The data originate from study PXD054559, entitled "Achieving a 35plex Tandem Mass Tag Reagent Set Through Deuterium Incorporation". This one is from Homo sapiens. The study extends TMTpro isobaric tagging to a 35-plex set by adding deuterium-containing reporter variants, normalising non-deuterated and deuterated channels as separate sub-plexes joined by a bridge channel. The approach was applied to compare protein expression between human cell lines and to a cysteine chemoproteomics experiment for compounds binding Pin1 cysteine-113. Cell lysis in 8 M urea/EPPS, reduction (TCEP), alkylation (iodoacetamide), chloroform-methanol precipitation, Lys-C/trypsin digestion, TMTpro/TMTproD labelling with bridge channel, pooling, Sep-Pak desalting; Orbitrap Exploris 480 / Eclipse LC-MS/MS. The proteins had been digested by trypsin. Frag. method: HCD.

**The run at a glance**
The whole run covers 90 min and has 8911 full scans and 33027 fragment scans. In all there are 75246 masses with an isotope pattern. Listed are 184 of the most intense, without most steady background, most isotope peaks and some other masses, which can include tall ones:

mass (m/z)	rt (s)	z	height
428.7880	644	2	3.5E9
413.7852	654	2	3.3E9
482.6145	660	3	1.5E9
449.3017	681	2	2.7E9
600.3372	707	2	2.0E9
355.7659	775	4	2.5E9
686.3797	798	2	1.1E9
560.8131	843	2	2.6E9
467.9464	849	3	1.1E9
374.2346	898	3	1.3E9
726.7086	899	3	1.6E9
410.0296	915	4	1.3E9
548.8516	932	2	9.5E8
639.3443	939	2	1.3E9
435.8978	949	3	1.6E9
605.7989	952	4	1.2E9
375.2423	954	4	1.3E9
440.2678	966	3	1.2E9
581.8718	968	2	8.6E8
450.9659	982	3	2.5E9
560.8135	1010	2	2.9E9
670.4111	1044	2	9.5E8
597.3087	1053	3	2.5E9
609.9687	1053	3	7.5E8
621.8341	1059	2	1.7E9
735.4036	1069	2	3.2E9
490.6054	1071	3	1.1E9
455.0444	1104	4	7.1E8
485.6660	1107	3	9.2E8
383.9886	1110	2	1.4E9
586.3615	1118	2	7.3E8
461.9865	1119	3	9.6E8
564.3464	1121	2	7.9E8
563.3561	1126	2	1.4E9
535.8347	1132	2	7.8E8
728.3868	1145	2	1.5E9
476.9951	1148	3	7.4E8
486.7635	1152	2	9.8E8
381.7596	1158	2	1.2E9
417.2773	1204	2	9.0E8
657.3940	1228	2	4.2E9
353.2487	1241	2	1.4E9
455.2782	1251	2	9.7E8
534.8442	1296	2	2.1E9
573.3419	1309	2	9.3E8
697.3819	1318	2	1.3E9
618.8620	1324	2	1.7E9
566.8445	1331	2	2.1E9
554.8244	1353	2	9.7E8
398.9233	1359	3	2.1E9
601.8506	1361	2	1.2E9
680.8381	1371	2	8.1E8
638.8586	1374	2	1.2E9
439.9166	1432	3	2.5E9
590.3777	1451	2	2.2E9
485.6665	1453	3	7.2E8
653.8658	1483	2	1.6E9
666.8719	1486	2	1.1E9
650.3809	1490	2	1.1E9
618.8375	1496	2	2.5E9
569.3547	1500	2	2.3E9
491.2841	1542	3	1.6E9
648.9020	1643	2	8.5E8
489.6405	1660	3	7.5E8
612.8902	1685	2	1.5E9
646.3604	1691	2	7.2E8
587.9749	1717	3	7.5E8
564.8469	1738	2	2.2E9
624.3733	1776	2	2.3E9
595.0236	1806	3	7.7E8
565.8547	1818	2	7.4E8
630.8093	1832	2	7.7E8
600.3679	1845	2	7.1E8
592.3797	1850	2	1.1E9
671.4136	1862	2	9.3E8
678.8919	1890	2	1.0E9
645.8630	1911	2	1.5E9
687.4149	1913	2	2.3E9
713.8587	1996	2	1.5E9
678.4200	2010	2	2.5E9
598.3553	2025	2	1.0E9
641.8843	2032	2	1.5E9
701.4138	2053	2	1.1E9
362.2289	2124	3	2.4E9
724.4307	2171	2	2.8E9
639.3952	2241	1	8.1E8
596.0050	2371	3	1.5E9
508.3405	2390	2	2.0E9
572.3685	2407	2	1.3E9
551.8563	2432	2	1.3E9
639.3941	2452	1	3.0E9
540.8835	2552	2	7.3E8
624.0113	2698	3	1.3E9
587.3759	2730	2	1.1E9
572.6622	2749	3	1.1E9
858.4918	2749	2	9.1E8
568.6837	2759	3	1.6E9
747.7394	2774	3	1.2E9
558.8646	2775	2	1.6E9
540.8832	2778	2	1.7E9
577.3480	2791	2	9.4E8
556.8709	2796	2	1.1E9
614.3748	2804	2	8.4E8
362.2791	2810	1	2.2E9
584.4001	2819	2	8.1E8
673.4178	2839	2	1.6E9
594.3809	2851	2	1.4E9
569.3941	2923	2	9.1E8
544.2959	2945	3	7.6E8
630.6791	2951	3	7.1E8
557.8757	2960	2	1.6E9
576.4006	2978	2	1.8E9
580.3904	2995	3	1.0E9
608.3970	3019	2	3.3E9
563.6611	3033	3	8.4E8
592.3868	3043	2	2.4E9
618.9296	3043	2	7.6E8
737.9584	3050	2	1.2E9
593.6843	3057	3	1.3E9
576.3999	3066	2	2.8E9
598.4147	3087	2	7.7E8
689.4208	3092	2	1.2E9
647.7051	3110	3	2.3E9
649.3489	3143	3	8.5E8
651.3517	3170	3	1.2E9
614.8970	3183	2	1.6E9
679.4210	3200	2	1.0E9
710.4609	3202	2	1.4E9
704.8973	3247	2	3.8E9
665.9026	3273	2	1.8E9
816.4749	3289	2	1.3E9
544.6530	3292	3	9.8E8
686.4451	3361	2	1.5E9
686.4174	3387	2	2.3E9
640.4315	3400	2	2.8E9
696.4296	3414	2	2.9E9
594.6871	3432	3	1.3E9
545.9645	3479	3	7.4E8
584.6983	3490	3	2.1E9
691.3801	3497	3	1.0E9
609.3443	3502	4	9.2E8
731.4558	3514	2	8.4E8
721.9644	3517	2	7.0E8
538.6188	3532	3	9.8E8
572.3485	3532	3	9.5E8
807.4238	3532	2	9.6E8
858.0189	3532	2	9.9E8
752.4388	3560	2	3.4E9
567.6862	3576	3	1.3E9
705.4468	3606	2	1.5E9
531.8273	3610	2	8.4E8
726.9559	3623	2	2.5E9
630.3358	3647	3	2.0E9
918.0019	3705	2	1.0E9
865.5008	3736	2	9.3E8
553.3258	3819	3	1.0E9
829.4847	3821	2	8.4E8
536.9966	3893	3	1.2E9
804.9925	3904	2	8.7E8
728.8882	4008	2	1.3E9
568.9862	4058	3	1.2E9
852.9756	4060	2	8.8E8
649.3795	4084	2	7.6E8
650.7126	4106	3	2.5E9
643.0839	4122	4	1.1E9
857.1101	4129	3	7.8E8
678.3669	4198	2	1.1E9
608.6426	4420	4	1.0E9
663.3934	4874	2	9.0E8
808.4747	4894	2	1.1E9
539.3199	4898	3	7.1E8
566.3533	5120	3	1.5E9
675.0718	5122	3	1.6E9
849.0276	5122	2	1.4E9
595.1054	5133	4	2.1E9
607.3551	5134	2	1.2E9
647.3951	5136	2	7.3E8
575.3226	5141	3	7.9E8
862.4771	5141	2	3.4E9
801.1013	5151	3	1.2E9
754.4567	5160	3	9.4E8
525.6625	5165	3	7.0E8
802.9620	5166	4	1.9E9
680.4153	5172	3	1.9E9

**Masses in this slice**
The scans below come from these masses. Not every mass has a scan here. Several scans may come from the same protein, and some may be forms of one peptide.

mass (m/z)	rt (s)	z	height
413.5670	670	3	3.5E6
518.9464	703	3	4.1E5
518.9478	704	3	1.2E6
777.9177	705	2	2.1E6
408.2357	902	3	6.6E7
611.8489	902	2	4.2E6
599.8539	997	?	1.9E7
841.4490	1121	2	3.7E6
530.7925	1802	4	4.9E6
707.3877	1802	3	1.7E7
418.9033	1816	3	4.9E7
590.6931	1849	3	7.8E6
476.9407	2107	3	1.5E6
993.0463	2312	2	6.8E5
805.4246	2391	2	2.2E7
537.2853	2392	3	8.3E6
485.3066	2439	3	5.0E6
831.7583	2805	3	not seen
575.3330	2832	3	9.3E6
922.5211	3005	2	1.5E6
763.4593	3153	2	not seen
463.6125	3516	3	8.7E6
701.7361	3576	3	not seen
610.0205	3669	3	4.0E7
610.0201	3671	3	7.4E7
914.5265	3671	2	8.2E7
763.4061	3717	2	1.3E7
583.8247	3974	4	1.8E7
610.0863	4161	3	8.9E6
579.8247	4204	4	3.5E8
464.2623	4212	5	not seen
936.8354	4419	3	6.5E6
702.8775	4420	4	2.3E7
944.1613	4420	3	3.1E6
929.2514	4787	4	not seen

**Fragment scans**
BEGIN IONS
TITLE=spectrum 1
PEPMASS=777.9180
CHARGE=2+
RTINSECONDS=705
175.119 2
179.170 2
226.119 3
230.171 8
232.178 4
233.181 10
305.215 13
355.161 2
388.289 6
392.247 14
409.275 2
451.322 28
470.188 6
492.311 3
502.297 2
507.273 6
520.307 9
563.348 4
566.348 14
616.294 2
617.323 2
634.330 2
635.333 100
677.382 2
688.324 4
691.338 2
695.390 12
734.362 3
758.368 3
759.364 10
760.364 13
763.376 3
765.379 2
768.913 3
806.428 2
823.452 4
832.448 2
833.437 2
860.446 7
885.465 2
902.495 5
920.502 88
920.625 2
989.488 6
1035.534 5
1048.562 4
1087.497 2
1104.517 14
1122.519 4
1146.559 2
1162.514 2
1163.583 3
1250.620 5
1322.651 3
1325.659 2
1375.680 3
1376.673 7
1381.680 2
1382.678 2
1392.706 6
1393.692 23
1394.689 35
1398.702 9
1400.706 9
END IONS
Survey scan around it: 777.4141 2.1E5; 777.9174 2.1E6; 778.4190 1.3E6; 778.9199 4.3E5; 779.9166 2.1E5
Best match: [TMTpro]-SQDPQEDK[TMTpro] (very strong, 99%)
From: Protein NOXP20 (FAM114A1, Q8IWE2)
Annotation:
ion	m/z
internal-PQ	226.119
whole tag	305.215
internal-PQE	355.161
b1	392.247
y1	451.322
internal-DPQE	470.188
a2	492.311
b2-H2O	502.297
b2	520.307
y2	566.348
b3-H2O	617.323
b3	635.333
y3-H2O	677.382
y3	695.390
precursor-H2O²⁺	768.913
y4-NH3	806.428
y4	823.452
a5	832.448
b5	860.446
y5-H2O	902.495
y5	920.502
b6	989.488
y6	1035.534
b7-NH3	1087.497
b7	1104.517
y7-NH3	1146.559
y7	1163.583

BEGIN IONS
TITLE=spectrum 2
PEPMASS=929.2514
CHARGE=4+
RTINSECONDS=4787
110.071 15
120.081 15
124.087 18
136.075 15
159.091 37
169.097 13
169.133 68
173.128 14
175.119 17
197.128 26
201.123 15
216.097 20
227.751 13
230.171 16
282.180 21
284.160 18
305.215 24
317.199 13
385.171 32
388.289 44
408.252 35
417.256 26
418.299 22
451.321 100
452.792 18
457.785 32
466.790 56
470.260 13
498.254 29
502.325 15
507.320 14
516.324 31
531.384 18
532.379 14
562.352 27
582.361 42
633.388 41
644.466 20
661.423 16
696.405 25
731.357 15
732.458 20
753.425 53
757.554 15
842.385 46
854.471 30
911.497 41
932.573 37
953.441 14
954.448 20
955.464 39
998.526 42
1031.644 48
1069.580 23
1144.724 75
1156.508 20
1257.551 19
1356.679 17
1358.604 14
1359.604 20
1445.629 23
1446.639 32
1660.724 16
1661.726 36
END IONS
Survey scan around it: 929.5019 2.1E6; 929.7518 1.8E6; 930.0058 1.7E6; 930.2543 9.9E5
Best match: VSLAEK[TMTpro]VIPATDLSEQISTAGTEASGTGNMK[TMTpro] (strong, 90%)
From: Glycogen phosphorylase, liver form (PYGL, P06737)
Annotation:
ion	m/z
b2-H2O	169.097
internal-ASG	216.097
b3-H2O	282.180
whole tag	305.215
internal-PATD	385.171
y1	451.321
b6-H2O²⁺	457.785
b6²⁺	466.790
internal-PATDL	498.254
b7-H2O²⁺	507.320
b7²⁺	516.324
y2	582.361
internal-AEK[TMTpro]	633.388
internal-EK[TMTpro]V	661.423
y3	696.405
internal-AEK[TMTpro]V	732.458
y4	753.425
y5	854.471
y6	911.497
b6	932.573
y7	998.526
b7	1031.644
b8	1144.724
y11	1356.679

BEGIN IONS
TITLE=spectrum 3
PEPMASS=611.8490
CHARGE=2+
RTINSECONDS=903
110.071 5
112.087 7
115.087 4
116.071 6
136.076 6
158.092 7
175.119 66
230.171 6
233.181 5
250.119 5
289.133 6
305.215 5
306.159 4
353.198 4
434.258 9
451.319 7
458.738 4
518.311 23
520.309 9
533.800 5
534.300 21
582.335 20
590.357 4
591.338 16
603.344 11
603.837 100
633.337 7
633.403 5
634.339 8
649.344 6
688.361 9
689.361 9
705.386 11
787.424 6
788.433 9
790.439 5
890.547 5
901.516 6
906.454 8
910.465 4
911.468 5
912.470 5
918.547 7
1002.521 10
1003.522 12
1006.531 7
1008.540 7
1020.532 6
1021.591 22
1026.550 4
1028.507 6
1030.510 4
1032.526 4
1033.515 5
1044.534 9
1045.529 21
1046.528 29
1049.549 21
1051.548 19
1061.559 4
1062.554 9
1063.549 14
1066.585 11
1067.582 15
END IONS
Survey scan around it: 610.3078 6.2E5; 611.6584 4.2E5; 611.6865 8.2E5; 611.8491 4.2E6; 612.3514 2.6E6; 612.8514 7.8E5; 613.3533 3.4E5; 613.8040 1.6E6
Best match: [TMTpro]-ERDVIMR (very strong, 98%)
From: Eukaryotic initiation factor 4A-I (EIF4A1, P60842) (or a close relative)
Annotation:
ion	m/z
immonium R-NH3	112.087
y1-NH3	158.092
y1	175.119
y2-NH3	289.133
whole tag	305.215
y2	306.159
b1	434.258
y4	518.311
b2	590.357
y5	633.337
b3-NH3	688.361
b3	705.386
b4-NH3	787.424

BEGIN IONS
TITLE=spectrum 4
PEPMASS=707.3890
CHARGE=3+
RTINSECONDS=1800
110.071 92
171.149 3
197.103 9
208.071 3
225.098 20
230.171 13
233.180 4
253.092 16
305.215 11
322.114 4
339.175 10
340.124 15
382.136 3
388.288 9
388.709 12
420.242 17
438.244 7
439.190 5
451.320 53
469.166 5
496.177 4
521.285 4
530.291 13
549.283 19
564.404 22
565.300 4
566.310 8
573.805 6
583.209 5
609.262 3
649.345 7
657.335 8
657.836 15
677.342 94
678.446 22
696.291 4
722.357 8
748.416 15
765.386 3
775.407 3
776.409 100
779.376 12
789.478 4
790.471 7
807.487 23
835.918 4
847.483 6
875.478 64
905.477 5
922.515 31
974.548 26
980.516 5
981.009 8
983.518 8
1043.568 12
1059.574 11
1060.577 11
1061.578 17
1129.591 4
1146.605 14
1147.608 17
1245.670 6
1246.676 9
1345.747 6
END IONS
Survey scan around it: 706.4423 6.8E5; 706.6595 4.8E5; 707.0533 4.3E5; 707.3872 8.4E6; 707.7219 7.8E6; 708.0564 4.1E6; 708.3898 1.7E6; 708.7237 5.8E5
Best match: [TMTpro]-DEQVVVSHDENLK[TMTpro] (very strong, 99%)
From: Lysophospholipase D GDPD1 (GDPD1, Q8N9F7)
Annotation:
ion	m/z
immonium H	110.071
internal-SH-CO	197.103
internal-SH	225.098
internal-HD	253.092
whole tag	305.215
internal-SHD-H2O	322.114
internal-SHD	340.124
internal-HDE	382.136
b1	420.242
internal-VSHD	439.190
y1	451.320
internal-SHDE	469.166
internal-HDEN	496.177
a2	521.285
y6²⁺	530.291
b2	549.283
y2	564.404
y7²⁺	573.805
a3	649.345
b9²⁺	657.335
b3	677.342
y3	678.446
a4	748.416
b4	776.409
y4-H2O	789.478
y4	807.487
a5	847.483
b5	875.478
y5	922.515
b6	974.548
b7-H2O	1043.568
y6	1059.574
precursor²⁺	1060.577
b7	1061.578
y7	1146.605
y7 iso1	1147.608
y8	1245.670
y8 iso1	1246.676

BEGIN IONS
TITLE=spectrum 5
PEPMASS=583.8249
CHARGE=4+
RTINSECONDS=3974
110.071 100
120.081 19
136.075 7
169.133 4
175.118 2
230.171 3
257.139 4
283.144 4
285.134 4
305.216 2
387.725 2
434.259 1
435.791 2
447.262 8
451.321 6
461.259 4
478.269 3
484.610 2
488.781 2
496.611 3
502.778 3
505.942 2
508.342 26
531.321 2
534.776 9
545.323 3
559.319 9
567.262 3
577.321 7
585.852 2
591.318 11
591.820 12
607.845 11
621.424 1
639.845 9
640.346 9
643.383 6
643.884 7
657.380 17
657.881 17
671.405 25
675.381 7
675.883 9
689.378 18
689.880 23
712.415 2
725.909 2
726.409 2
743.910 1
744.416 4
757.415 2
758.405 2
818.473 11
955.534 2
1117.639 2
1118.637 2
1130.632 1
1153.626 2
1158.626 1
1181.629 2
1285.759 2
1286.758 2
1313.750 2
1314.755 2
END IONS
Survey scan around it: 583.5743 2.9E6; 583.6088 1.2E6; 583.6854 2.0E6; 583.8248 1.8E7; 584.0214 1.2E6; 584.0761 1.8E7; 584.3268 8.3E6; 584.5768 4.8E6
Best match: [TMTpro]-SRPEFM[Oxidation]LPVHFYGK[TMTpro] (very strong, 99%)
From: Glycogen phosphorylase, liver form (PYGL, P06737)
Annotation:
ion	m/z
immonium H	110.071
immonium F	120.081
immonium Y	136.075
internal-HF-CO	257.139
internal-HF	285.134
whole tag	305.216
b4²⁺	387.725
y1	451.321
b5²⁺	461.259
y5²⁺	478.269
y2	508.342
b2-NH3	531.321
b6²⁺	534.776
b7²⁺	591.318
b7²⁺ iso1	591.820
b8²⁺	639.845
b8²⁺ iso1	640.346
y3	671.405
b9²⁺	689.378
b9²⁺ iso1	689.880
b4-NH3	757.415
y4	818.473
y5	955.534
b7-CH4SO	1117.639
b7-CH4SO iso1	1118.637
b7	1181.629
b9-CH4SO	1313.750
b9-CH4SO iso1	1314.755

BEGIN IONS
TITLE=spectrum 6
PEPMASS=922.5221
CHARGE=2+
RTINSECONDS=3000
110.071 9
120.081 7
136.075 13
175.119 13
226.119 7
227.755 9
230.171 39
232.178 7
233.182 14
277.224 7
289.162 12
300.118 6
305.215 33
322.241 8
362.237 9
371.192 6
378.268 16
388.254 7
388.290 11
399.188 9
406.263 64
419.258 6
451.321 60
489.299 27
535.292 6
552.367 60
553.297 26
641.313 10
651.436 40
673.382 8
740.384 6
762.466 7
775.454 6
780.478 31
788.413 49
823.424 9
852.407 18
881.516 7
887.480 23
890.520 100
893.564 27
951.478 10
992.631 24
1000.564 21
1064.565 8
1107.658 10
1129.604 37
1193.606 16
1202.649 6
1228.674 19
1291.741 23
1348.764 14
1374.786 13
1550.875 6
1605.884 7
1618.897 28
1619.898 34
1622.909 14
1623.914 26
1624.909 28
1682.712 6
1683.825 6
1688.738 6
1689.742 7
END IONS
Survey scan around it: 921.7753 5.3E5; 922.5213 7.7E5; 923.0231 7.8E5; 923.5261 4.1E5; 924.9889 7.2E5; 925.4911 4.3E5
Best match: [TMTpro]-TM[Oxidation]PSDVLEVTK[TMTpro] (very strong, 99%)
From: Eukaryotic initiation factor 4A-I (EIF4A1, P60842)
Annotation:
ion	m/z
internal-PSD	300.118
whole tag	305.215
a1	378.268
internal-PSDV	399.188
b1	406.263
y1	451.321
b2-CH4SO	489.299
b2-H2O	535.292
y2	552.367
b2	553.297
internal-PSDVLE	641.313
y3	651.436
b4-CH4SO	673.382
y4-H2O	762.466
y4	780.478
b5-CH4SO	788.413
b5	852.407
b6-CH4SO	887.480
precursor-CH4SO²⁺	890.520
y5	893.564
b6	951.478
y6	992.631
b7-CH4SO	1000.564
b7	1064.565
y7	1107.658
b8-CH4SO	1129.604
b8	1193.606
b9-CH4SO	1228.674
y9	1291.741
y10-CH4SO	1374.786

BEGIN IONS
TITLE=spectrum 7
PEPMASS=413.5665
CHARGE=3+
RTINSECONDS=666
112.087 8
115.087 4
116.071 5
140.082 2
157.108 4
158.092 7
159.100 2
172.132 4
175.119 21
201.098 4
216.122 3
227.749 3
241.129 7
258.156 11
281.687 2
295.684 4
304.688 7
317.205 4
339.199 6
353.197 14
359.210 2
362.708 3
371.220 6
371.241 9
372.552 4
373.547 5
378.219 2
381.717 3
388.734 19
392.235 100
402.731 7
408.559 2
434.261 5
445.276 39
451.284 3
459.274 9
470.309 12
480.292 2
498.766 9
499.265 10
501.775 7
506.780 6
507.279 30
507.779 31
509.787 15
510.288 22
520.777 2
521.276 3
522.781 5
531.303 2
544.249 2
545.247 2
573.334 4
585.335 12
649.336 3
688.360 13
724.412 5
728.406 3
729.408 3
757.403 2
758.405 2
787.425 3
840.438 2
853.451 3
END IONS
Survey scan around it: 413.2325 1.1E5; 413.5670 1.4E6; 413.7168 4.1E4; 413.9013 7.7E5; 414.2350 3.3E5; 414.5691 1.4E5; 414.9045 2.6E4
Against scan 3, the neutral mass is about 15.99 Da heavier. Shared peaks include that scan's b1 and y1. Moved by the same mass: scan 3's y5 to 649.336.
Best match: [TMTpro]-ERDVIM[Oxidation]R (very strong, 99%)
From: Eukaryotic initiation factor 4A-I (EIF4A1, P60842) (or a close relative)
Annotation:
ion	m/z
immonium R-NH3	112.087
y1-H2O	157.108
y1-NH3	158.092
y1	175.119
y2-CH4SO	258.156
b2²⁺	295.684
b3²⁺	353.197
y3-CH4SO	371.241
precursor-CH4SO³⁺	392.235
b4²⁺	402.731
b1	434.261
b5²⁺	459.274
y4-CH4SO	470.309
b2-NH3	573.334
y5-CH4SO	585.335
y5	649.336
b3-NH3	688.360
b4-NH3	787.425

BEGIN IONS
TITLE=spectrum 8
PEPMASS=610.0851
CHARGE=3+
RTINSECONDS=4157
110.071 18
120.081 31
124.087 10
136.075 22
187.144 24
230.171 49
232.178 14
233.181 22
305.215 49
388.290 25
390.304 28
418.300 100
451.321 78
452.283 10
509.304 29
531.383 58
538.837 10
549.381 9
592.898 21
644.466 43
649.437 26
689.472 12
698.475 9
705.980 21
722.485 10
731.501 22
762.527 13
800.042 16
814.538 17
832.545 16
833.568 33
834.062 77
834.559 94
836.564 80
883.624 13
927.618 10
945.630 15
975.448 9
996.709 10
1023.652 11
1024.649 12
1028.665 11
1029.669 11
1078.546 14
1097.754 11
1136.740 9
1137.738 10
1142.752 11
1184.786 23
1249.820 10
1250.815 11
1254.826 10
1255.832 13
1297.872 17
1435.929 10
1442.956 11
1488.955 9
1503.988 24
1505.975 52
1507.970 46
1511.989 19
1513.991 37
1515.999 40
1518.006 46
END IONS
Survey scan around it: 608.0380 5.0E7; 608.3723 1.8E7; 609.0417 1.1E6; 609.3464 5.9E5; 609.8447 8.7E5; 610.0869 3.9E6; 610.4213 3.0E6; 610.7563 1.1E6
Best match: [TMTpro]-LILSTLK[TMTpro]K[TMTpro] (weak, 60%) or [TMTpro]-LIISTLK[TMTpro]K[TMTpro] (very weak, 35%)
From: Dynein axonemal assembly factor 5 (DNAAF5, Q86Y56) (or a close relative)
Annotation (top candidate):
ion	m/z
whole tag	305.215
a1	390.304
b1	418.300
y1	451.321
b2	531.383
y4²⁺	549.381
y5²⁺	592.898
b3	644.466
y6²⁺	649.437
b7²⁺	689.472
y7²⁺	705.980
b4	731.501
b5-H2O	814.538
b5	832.545
y2	883.624
b6-H2O	927.618
b6	945.630
y3	996.709
y4	1097.754
y5	1184.786
y6	1297.872

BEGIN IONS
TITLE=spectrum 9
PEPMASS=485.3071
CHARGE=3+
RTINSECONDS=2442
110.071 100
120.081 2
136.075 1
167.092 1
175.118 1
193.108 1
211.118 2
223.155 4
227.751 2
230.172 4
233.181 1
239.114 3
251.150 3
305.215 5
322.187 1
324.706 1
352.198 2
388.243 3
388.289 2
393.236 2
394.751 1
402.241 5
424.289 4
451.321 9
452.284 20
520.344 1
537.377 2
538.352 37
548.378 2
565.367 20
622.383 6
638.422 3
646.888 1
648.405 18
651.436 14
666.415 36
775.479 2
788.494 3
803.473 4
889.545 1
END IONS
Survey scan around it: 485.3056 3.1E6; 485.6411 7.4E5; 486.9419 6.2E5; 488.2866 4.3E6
Best match: [TMTpro]-FITHISK[TMTpro] (very strong, 99%)
From: Mediator of RNA polymerase II transcription subunit 23 (MED23, Q9ULK4)
Annotation:
ion	m/z
immonium H	110.071
immonium F	120.081
internal-TH-CO	211.118
internal-HI-CO	223.155
internal-TH	239.114
internal-HI	251.150
whole tag	305.215
internal-ITH	352.198
b4-H2O²⁺	393.236
y4²⁺	394.751
b4²⁺	402.241
a1	424.289
y1	451.321
b1	452.284
y2-H2O	520.344
a2	537.377
y2	538.352
b2	565.367
a3	638.422
b3-H2O	648.405
y3	651.436
b3	666.415
a4	775.479
y4	788.494
b4	803.473
y5	889.545

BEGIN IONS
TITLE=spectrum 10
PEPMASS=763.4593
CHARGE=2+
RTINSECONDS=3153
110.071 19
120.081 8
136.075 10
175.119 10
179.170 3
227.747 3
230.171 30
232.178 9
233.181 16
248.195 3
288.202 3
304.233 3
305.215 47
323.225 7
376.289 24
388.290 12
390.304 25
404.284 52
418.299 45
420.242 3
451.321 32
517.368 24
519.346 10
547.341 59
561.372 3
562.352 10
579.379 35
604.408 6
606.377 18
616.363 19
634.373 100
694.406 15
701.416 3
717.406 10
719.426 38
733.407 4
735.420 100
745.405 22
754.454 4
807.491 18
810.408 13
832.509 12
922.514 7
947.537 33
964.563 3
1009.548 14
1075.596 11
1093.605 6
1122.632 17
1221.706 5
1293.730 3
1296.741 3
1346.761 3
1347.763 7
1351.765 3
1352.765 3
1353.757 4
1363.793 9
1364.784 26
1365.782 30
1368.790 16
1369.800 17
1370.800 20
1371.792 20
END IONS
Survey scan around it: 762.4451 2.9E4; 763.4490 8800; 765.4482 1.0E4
Best match: [TMTpro]-VLSDLDQK[TMTpro] (very strong, 99%)
From: Tyrosine-protein phosphatase non-receptor type 23 (PTPN23, Q9H3S7)
Annotation:
ion	m/z
whole tag	305.215
a1	376.289
b1	404.284
y1	451.321
b2	517.368
y2-H2O	561.372
y2-NH3	562.352
y2	579.379
y3	694.406
b4-H2O	701.416
b4	719.426
precursor-H2O²⁺	754.454
y4	807.491
b5	832.509
y5	922.514
b6	947.537
y6	1009.548
b7	1075.596
y7	1122.632

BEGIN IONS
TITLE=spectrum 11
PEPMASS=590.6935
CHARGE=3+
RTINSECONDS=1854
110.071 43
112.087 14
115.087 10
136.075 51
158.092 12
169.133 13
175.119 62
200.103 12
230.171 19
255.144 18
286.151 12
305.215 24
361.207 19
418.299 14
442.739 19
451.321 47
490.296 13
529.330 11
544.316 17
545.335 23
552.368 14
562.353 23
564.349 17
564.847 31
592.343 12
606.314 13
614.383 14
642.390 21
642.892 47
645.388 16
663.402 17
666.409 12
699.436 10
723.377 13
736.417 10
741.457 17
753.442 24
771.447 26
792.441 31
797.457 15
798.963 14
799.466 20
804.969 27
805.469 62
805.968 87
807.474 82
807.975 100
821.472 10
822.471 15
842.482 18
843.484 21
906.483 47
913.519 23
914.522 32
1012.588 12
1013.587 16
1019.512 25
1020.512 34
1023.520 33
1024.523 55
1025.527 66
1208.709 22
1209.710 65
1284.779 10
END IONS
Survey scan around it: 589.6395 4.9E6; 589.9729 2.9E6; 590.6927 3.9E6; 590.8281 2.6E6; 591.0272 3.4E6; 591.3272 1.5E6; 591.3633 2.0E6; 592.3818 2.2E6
Best match: [TMTpro]-TRPVVAAGAVGLAQR (very strong, 99%)
From: Medium-chain specific acyl-CoA dehydrogenase, mitochondrial (ACADM, P11310)
Annotation:
ion	m/z
immonium R-NH3	112.087
y1-NH3	158.092
y1	175.119
internal-AAG	200.103
y2-NH3	286.151
whole tag	305.215
y5	544.316
b2-NH3	545.335
b9²⁺	564.349
b11²⁺	642.390
b4-NH3	741.457
y8	771.447
y9	842.482
y10	913.519
y11	1012.588
y13	1208.709

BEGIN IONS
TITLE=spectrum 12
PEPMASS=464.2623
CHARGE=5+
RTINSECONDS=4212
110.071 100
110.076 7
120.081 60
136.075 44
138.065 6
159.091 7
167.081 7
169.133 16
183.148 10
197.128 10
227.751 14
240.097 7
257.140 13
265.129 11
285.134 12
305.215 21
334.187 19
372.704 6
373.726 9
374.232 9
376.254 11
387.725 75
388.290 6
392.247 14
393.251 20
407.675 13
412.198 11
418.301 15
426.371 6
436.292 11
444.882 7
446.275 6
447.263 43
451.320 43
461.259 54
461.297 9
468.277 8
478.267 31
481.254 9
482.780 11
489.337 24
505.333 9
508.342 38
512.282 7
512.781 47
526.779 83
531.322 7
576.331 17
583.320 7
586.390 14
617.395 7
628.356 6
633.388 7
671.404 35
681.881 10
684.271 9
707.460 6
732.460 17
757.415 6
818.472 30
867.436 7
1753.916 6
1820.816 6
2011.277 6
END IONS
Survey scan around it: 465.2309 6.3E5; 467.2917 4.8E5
Best match: [TMTpro]-SRPEFMLPVHFYGK[TMTpro] at M+1 (very strong, 99%)
From: Glycogen phosphorylase, liver form (PYGL, P06737)
Annotation:
ion	m/z
immonium H	110.071
immonium F	120.081
immonium Y	136.075
internal-PV-CO	169.133
internal-PV	197.128
internal-HF-CO	257.140
internal-HF	285.134
whole tag	305.215
internal-PVH	334.187
b4²⁺	387.725
b1	392.247
y1	451.320
b5²⁺	461.259
y5²⁺	478.267
internal-PVHF	481.254
y2	508.342
b6²⁺	526.779
b2-NH3	531.322
y7²⁺	576.331
b7²⁺	583.320
y3	671.404
b4-NH3	757.415
y4	818.472

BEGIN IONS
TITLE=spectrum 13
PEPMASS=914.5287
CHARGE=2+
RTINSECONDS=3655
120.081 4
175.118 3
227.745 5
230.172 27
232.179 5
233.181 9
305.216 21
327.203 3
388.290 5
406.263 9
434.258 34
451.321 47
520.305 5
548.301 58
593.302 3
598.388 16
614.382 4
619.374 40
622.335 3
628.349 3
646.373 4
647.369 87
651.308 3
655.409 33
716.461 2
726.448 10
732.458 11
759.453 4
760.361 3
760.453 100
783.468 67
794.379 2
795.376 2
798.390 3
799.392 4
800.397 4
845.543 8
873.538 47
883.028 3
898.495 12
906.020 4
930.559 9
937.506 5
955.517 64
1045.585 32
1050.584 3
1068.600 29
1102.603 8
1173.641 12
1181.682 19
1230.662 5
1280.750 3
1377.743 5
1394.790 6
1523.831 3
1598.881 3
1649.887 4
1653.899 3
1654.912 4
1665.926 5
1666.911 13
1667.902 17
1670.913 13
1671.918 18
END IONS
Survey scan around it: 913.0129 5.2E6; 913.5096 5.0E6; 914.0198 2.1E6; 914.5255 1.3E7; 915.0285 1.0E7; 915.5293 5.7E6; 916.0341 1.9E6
Best match: [TMTpro]-ENVLIGDGAGFK[TMTpro] (very strong, 99%)
From: Medium-chain specific acyl-CoA dehydrogenase, mitochondrial (ACADM, P11310)
Annotation:
ion	m/z
immonium F	120.081
whole tag	305.216
internal-NVL	327.203
a1	406.263
b1	434.258
y1	451.321
a2	520.305
b2	548.301
y2	598.388
a3	619.374
b3	647.369
y3	655.409
y4	726.448
a4	732.458
b4	760.453
y5	783.468
a5	845.543
b5	873.538
y6	898.495
precursor-NH3²⁺	906.020
b6	930.559
y7-H2O	937.506
y7	955.517
b7	1045.585
y8-H2O	1050.584
y8	1068.600
b8	1102.603
b9	1173.641
y9	1181.682
b10	1230.662
y10	1280.750
b11	1377.743
y11	1394.790

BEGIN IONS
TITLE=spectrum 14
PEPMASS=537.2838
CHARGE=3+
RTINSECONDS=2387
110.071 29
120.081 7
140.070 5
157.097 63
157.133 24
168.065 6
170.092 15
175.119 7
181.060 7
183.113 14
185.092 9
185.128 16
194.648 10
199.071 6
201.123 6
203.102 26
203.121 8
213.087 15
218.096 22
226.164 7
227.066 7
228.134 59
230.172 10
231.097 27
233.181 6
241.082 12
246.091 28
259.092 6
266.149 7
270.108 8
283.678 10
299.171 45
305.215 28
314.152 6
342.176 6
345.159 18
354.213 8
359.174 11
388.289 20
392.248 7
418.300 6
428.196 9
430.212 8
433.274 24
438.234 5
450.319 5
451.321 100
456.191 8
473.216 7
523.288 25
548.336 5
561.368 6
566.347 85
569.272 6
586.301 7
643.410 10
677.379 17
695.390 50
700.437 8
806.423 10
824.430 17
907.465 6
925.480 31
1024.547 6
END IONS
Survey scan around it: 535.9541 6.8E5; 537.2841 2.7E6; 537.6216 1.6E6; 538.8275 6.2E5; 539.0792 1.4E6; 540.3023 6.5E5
Best match: GVAINMVTEEDK[TMTpro] (very strong, 99%)
From: Eukaryotic initiation factor 4A-I (EIF4A1, P60842)
Annotation:
ion	m/z
b2	157.097
internal-AI-CO	157.133
internal-VT-H2O	183.113
internal-AI	185.128
internal-VT	201.123
internal-TE-CO	203.102
internal-TE-H2O	213.087
internal-NM-CO	218.096
y1²⁺	226.164
b3	228.134
internal-TE	231.097
internal-EE-H2O	241.082
internal-NM	246.091
internal-EE	259.092
y2²⁺	283.678
internal-AIN	299.171
whole tag	305.215
internal-NMV	345.159
internal-INM	359.174
internal-AINM	430.212
b5-NH3	438.234
y1	451.321
y2-H2O	548.336
y2	566.347
b6-NH3	569.272
b6	586.301
y3-H2O	677.379
y3	695.390
y4-H2O	806.423
y4	824.430
y5-H2O	907.465
y5	925.480
y6	1024.547

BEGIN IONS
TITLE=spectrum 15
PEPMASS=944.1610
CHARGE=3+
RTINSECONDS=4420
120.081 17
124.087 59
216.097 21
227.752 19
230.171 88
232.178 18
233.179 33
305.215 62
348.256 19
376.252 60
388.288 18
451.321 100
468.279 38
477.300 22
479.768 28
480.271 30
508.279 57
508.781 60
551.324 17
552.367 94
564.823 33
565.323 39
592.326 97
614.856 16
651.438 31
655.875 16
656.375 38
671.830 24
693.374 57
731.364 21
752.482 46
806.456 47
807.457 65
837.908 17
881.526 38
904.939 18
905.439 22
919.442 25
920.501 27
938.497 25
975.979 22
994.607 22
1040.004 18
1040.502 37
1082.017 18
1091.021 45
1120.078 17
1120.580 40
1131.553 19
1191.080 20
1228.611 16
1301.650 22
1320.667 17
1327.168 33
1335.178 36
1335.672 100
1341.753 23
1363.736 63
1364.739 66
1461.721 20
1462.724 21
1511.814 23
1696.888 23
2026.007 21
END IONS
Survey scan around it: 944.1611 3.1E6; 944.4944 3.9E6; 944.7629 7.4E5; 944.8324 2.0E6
Best match: no reliable match

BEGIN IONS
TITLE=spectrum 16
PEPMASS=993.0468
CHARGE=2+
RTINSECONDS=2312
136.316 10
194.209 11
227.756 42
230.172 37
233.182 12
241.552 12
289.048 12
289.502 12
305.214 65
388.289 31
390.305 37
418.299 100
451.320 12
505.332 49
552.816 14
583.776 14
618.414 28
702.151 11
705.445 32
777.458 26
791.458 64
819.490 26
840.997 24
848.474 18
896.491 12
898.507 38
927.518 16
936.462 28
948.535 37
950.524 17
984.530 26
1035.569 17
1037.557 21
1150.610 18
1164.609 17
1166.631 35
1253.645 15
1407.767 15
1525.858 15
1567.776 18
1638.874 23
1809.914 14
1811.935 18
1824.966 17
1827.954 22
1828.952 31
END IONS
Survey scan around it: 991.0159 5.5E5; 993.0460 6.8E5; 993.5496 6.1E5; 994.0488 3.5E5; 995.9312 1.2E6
Best match: [TMTpro]-ISLSNESNK[TMTpro]VN[Deamidated]GN (strong, 90%) or [TMTpro]-ISLSNESNK[TMTpro]VNGN[Deamidated] (very weak, 10%)
From: Glycogen phosphorylase, liver form (PYGL, P06737)
Annotation (top candidate):
ion	m/z
whole tag	305.214
a1	390.305
b1	418.299
b2	505.332
b3	618.414
b4	705.445
b9²⁺	791.458
b5	819.490
b10²⁺	840.997
b11²⁺	898.507
b6	948.535
y6	950.524
precursor-NH3²⁺	984.530
b7	1035.569
y7	1037.557

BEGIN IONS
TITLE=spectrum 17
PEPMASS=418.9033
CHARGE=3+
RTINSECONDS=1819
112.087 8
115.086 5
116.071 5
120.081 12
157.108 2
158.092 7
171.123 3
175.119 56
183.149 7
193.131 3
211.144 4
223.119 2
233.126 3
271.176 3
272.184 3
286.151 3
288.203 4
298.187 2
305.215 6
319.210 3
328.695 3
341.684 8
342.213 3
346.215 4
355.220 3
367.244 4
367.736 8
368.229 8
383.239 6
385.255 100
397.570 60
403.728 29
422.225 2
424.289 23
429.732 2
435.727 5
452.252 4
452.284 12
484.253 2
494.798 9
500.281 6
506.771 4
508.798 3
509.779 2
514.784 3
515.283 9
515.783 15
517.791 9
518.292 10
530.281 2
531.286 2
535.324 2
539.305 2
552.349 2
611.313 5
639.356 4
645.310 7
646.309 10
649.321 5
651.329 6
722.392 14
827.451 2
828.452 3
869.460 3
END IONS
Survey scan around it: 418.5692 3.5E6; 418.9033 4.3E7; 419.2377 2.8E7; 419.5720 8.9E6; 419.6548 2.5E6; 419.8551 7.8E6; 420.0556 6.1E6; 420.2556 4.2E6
Best match: [TMTpro]-FM[Oxidation]RDPIR (very strong, 99%)
From: Eukaryotic initiation factor 4A-I (EIF4A1, P60842) (or a close relative)
Annotation:
ion	m/z
immonium R-NH3	112.087
immonium F	120.081
y1-H2O	157.108
y1-NH3	158.092
y1	175.119
internal-PI-CO	183.149
y3²⁺	193.131
internal-PI	211.144
y2-NH3	271.176
y2	288.203
whole tag	305.215
y5²⁺	328.695
y3-H2O	367.244
y3-NH3	368.229
y3	385.255
precursor-CH4SO³⁺	397.570
a1	424.289
b4²⁺	435.727
b1	452.284
b5²⁺	484.253
y4	500.281
y5-NH3	639.356

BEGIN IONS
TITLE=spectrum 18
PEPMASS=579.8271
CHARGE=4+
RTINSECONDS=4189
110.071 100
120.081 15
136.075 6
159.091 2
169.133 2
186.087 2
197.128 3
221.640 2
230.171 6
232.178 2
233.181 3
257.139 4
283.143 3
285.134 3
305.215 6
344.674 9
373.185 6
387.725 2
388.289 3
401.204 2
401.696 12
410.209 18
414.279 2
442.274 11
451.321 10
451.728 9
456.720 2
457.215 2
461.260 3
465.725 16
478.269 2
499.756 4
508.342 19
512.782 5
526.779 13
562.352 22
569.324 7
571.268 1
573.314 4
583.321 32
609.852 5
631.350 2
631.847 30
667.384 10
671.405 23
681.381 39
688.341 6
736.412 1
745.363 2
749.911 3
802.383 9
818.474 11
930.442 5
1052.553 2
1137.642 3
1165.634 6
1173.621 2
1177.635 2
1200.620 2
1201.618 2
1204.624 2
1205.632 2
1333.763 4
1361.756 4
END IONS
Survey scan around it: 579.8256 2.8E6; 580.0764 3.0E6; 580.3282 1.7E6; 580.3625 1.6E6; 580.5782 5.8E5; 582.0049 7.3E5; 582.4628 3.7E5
Against scan 5, this peptide measures about 15.99 Da lighter. Shared peaks include that scan's b4²⁺, b5²⁺, y1, y2, y3, y4 and y5²⁺. Shifted by that mass, divided by the ion's charge: that scan's b6²⁺ to 526.779, b7 to 1165.634, b7²⁺ to 583.321, b8²⁺ to 631.847, b9²⁺ to 681.381.
Best match: [TMTpro]-SRPEFMLPVHFYGK[TMTpro] (very strong, 99%)
From: Glycogen phosphorylase, liver form (PYGL, P06737)
Annotation:
ion	m/z
immonium H	110.071
immonium F	120.081
immonium Y	136.075
internal-PV-CO	169.133
internal-PV	197.128
internal-HF-CO	257.139
internal-HF	285.134
whole tag	305.215
b4²⁺	387.725
y1	451.321
b5²⁺	461.260
y5²⁺	478.269
y2	508.342
b6²⁺	526.779
b7²⁺	583.321
b8²⁺	631.847
y3	671.405
b9²⁺	681.381
b10²⁺	749.911
y4	818.474
b6	1052.553
a7	1137.642
b7	1165.634
a9	1333.763
b9	1361.756

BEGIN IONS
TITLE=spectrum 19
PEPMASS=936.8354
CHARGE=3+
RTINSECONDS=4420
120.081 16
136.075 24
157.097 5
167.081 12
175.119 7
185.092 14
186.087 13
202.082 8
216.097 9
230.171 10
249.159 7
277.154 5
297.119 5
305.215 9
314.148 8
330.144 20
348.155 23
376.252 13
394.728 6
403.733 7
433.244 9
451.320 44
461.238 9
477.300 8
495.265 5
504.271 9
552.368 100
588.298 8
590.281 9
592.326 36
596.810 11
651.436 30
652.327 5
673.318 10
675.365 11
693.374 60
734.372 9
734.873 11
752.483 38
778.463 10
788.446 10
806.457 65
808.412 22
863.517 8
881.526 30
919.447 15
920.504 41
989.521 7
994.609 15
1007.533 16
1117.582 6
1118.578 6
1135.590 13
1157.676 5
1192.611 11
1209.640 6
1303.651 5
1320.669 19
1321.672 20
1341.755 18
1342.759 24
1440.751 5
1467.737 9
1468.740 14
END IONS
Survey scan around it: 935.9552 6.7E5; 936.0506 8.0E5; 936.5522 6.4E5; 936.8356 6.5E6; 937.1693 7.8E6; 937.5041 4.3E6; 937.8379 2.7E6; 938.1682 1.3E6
Best match: [TMTpro]-ATDTINSQGQFPSYLETVTK[TMTpro] (very strong, 99%)
From: Dynein axonemal assembly factor 5 (DNAAF5, Q86Y56)
Annotation:
ion	m/z
immonium F	120.081
immonium Y	136.075
internal-PS-CO	157.097
internal-PS-H2O	167.081
internal-PS	185.092
internal-QG	186.087
internal-NS	202.082
internal-SQ	216.097
internal-YL-CO	249.159
internal-YL	277.154
whole tag	305.215
internal-QGQ	314.148
internal-NSQ	330.144
internal-PSY	348.155
b1	376.252
y1	451.320
internal-PSYL	461.238
b2	477.300
y2	552.368
internal-PSYLE	590.281
b3	592.326
y3	651.436
b4-H2O	675.365
b4	693.374
y4	752.483
a5	778.463
b5-H2O	788.446
b5	806.457
y5-H2O	863.517
y5	881.526
b6	920.504
b7-H2O	989.521
y6	994.609
b7	1007.533
b8-H2O	1117.582
b8-H2O iso1	1118.578
b8	1135.590
y7	1157.676
b9	1192.611
b10-NH3	1303.651
b10	1320.669
b10 iso1	1321.672
y9	1341.755
y9 iso1	1342.759
b11	1467.737
b11 iso1	1468.740

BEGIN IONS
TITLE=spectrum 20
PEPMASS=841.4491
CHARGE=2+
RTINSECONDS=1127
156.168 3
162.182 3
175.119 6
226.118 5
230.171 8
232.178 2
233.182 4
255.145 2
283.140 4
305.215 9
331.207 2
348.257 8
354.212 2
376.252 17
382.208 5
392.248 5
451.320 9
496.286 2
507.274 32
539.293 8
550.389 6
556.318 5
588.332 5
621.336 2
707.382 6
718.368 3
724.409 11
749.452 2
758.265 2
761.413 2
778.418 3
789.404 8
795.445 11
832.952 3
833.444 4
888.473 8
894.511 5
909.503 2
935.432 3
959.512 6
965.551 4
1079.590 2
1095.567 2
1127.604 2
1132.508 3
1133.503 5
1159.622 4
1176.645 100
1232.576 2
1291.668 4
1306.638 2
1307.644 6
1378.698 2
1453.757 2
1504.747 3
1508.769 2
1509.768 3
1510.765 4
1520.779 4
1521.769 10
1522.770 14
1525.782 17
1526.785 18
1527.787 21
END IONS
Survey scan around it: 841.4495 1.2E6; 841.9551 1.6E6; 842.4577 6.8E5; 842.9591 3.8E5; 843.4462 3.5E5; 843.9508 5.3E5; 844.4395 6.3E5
Best match: [TMTpro]-APDADDQDVK[TMTpro] (strong, 90%)
From: Zinc finger protein 830 (ZNF830, Q96NB3)
Annotation:
ion	m/z
whole tag	305.215
a1	348.257
b1	376.252
y1	451.320
y2	550.389
b3	588.332
b8	1132.508
y9	1306.638

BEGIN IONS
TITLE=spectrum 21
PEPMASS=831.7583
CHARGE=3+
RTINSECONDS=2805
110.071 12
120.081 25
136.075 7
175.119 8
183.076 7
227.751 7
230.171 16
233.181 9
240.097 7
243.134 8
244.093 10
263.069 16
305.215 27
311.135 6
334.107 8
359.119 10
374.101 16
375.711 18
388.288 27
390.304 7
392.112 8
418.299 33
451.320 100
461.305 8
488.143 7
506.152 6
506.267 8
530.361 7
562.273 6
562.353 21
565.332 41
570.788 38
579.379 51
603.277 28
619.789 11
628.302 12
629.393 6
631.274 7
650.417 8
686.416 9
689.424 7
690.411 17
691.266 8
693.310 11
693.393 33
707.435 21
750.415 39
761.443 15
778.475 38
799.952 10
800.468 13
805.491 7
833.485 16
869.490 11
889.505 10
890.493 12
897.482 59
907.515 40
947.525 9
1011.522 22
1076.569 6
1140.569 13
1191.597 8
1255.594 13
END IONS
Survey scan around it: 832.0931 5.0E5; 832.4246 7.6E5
Best match: none found

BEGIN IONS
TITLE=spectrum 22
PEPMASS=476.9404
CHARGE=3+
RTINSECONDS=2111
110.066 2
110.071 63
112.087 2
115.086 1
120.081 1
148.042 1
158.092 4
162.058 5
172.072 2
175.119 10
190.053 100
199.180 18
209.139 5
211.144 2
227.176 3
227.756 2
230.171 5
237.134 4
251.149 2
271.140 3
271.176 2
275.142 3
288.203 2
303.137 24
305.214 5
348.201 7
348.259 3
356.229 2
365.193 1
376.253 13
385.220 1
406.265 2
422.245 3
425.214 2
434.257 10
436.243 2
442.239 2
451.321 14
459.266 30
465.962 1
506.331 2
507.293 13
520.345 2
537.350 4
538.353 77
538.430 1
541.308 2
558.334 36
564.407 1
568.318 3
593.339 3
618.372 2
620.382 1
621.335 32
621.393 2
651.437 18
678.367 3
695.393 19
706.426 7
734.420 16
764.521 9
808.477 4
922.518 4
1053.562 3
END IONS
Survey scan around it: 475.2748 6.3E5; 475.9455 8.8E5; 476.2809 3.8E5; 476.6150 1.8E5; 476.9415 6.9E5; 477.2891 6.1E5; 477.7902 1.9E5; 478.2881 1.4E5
Best match: [TMTpro]-AMNLHVGNLR (very strong, 99%)
From: Tyrosine-protein phosphatase non-receptor type 23 (PTPN23, Q9H3S7)
Annotation:
ion	m/z
immonium H	110.071
immonium R-NH3	112.087
y1-NH3	158.092
internal-GN	172.072
y1	175.119
internal-HV-CO	209.139
internal-HV	237.134
internal-LH	251.149
internal-VGN	271.140
y2-NH3	271.176
y2	288.203
whole tag	305.214
y6²⁺	348.201
a1	348.259
internal-NLH	365.193
b1	376.253
y3-NH3	385.220
b5²⁺	436.243
y4-NH3	442.239
y4	459.266
b2	507.293
y5-NH3	541.308
y5	558.334
a3	593.339
b3	621.335
y6-NH3	678.367
y6	695.393
a4	706.426
b4	734.420
y7	808.477
y8	922.518
y9	1053.562

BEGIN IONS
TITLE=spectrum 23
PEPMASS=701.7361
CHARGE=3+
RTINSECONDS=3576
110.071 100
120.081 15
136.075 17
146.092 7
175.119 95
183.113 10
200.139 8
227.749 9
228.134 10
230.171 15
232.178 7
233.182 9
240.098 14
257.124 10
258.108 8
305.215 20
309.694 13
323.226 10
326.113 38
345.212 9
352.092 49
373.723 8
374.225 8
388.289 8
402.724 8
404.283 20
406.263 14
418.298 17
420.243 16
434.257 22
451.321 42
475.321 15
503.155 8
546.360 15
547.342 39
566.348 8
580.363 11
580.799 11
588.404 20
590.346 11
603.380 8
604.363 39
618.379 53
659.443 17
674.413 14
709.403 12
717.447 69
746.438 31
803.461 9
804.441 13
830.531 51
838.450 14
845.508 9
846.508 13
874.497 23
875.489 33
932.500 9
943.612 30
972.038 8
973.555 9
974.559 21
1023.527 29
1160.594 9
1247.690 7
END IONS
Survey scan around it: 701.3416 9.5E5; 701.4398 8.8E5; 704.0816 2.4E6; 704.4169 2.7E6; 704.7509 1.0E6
Best match: [TMTpro]-VAELILHGQEEEK[TMTpro] (very strong, 99%)
From: Protein NOXP20 (FAM114A1, Q8IWE2)
Annotation:
ion	m/z
immonium H	110.071
whole tag	305.215
b1	404.283
y1	451.321
b2	475.321
y2	580.363
y7²⁺	580.799
b3	604.363
y3	709.403
b4	717.447
b5	830.531
y4	838.450
b6	943.612
y6	1023.527
y7	1160.594

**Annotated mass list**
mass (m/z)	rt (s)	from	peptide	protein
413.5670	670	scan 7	[TMTpro]-ERDVIM[Oxidation]R	EIF4A1 (or a close relative)
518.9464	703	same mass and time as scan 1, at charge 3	[TMTpro]-SQDPQEDK[TMTpro]	FAM114A1
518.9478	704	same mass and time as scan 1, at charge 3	[TMTpro]-SQDPQEDK[TMTpro]	FAM114A1
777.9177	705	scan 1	[TMTpro]-SQDPQEDK[TMTpro]	FAM114A1
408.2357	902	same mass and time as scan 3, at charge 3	[TMTpro]-ERDVIMR	EIF4A1 (or a close relative)
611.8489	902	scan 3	[TMTpro]-ERDVIMR	EIF4A1 (or a close relative)
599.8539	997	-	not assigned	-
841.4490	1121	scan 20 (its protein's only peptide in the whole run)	[TMTpro]-APDADDQDVK[TMTpro]	ZNF830 (rests on one peptide)
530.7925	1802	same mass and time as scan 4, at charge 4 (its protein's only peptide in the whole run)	[TMTpro]-DEQVVVSHDENLK[TMTpro]	GDPD1 (rests on one peptide)
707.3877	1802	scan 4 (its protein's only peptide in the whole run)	[TMTpro]-DEQVVVSHDENLK[TMTpro]	GDPD1 (rests on one peptide)
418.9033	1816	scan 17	[TMTpro]-FM[Oxidation]RDPIR	EIF4A1 (or a close relative)
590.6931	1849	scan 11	[TMTpro]-TRPVVAAGAVGLAQR	ACADM
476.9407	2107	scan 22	[TMTpro]-AMNLHVGNLR	PTPN23
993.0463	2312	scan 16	[TMTpro]-ISLSNESNK[TMTpro]VN[Deamidated]GN (site uncertain)	PYGL
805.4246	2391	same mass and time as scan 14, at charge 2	GVAINMVTEEDK[TMTpro]	EIF4A1
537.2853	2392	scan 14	GVAINMVTEEDK[TMTpro]	EIF4A1
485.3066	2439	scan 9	[TMTpro]-FITHISK[TMTpro]	MED23
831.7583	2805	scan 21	not assigned	-
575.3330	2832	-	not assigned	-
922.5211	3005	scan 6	[TMTpro]-TM[Oxidation]PSDVLEVTK[TMTpro]	EIF4A1
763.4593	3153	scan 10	[TMTpro]-VLSDLDQK[TMTpro]	PTPN23
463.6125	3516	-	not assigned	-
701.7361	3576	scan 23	[TMTpro]-VAELILHGQEEEK[TMTpro]	FAM114A1
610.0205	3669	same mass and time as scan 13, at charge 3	[TMTpro]-ENVLIGDGAGFK[TMTpro]	ACADM
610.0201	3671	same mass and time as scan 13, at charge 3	[TMTpro]-ENVLIGDGAGFK[TMTpro]	ACADM
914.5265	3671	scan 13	[TMTpro]-ENVLIGDGAGFK[TMTpro]	ACADM
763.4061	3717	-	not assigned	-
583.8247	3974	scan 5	[TMTpro]-SRPEFM[Oxidation]LPVHFYGK[TMTpro]	PYGL
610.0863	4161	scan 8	[TMTpro]-LILSTLK[TMTpro]K[TMTpro] (I or L uncertain)	DNAAF5 (or a close relative)
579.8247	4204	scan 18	[TMTpro]-SRPEFMLPVHFYGK[TMTpro]	PYGL
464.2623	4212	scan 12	[TMTpro]-SRPEFMLPVHFYGK[TMTpro] at M+1	PYGL
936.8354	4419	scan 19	[TMTpro]-ATDTINSQGQFPSYLETVTK[TMTpro]	DNAAF5
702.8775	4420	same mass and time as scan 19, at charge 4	[TMTpro]-ATDTINSQGQFPSYLETVTK[TMTpro]	DNAAF5
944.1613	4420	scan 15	not assigned	-
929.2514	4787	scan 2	VSLAEK[TMTpro]VIPATDLSEQISTAGTEASGTGNMK[TMTpro]	PYGL

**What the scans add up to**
- Scans 1 and 23: 2 peptides of Protein NOXP20 (FAM114A1, Q8IWE2). These scans cover residues 424-431 and 465-477 of its 563 residues.
- Scans 2, 5, 12, 16 and 18: 3 peptides of Glycogen phosphorylase, liver form (PYGL, P06737). These scans cover residues 193-206, 651-681 and 835-847 of its 847 residues.
- Scans 3, 6, 7, 14 and 17: 4 peptides of Eukaryotic initiation factor 4A-I (EIF4A1, P60842). These scans cover residues 215-225, 227-233, 310-316 and 370-381 of its 406 residues. 2 of the peptides could also come from a close relative.
- Scans 8 and 19: 2 peptides of Dynein axonemal assembly factor 5 (DNAAF5, Q86Y56). These scans cover residues 439-446 and 636-655 of its 855 residues. 1 of the peptides could also come from a close relative.
- Scans 10 and 22: 2 peptides of Tyrosine-protein phosphatase non-receptor type 23 (PTPN23, Q9H3S7). These scans cover residues 518-527 and 643-650 of its 1636 residues.
- Scans 11 and 13: 2 peptides of Medium-chain specific acyl-CoA dehydrogenase, mitochondrial (ACADM, P11310). These scans cover residues 260-271 and 280-294 of its 421 residues.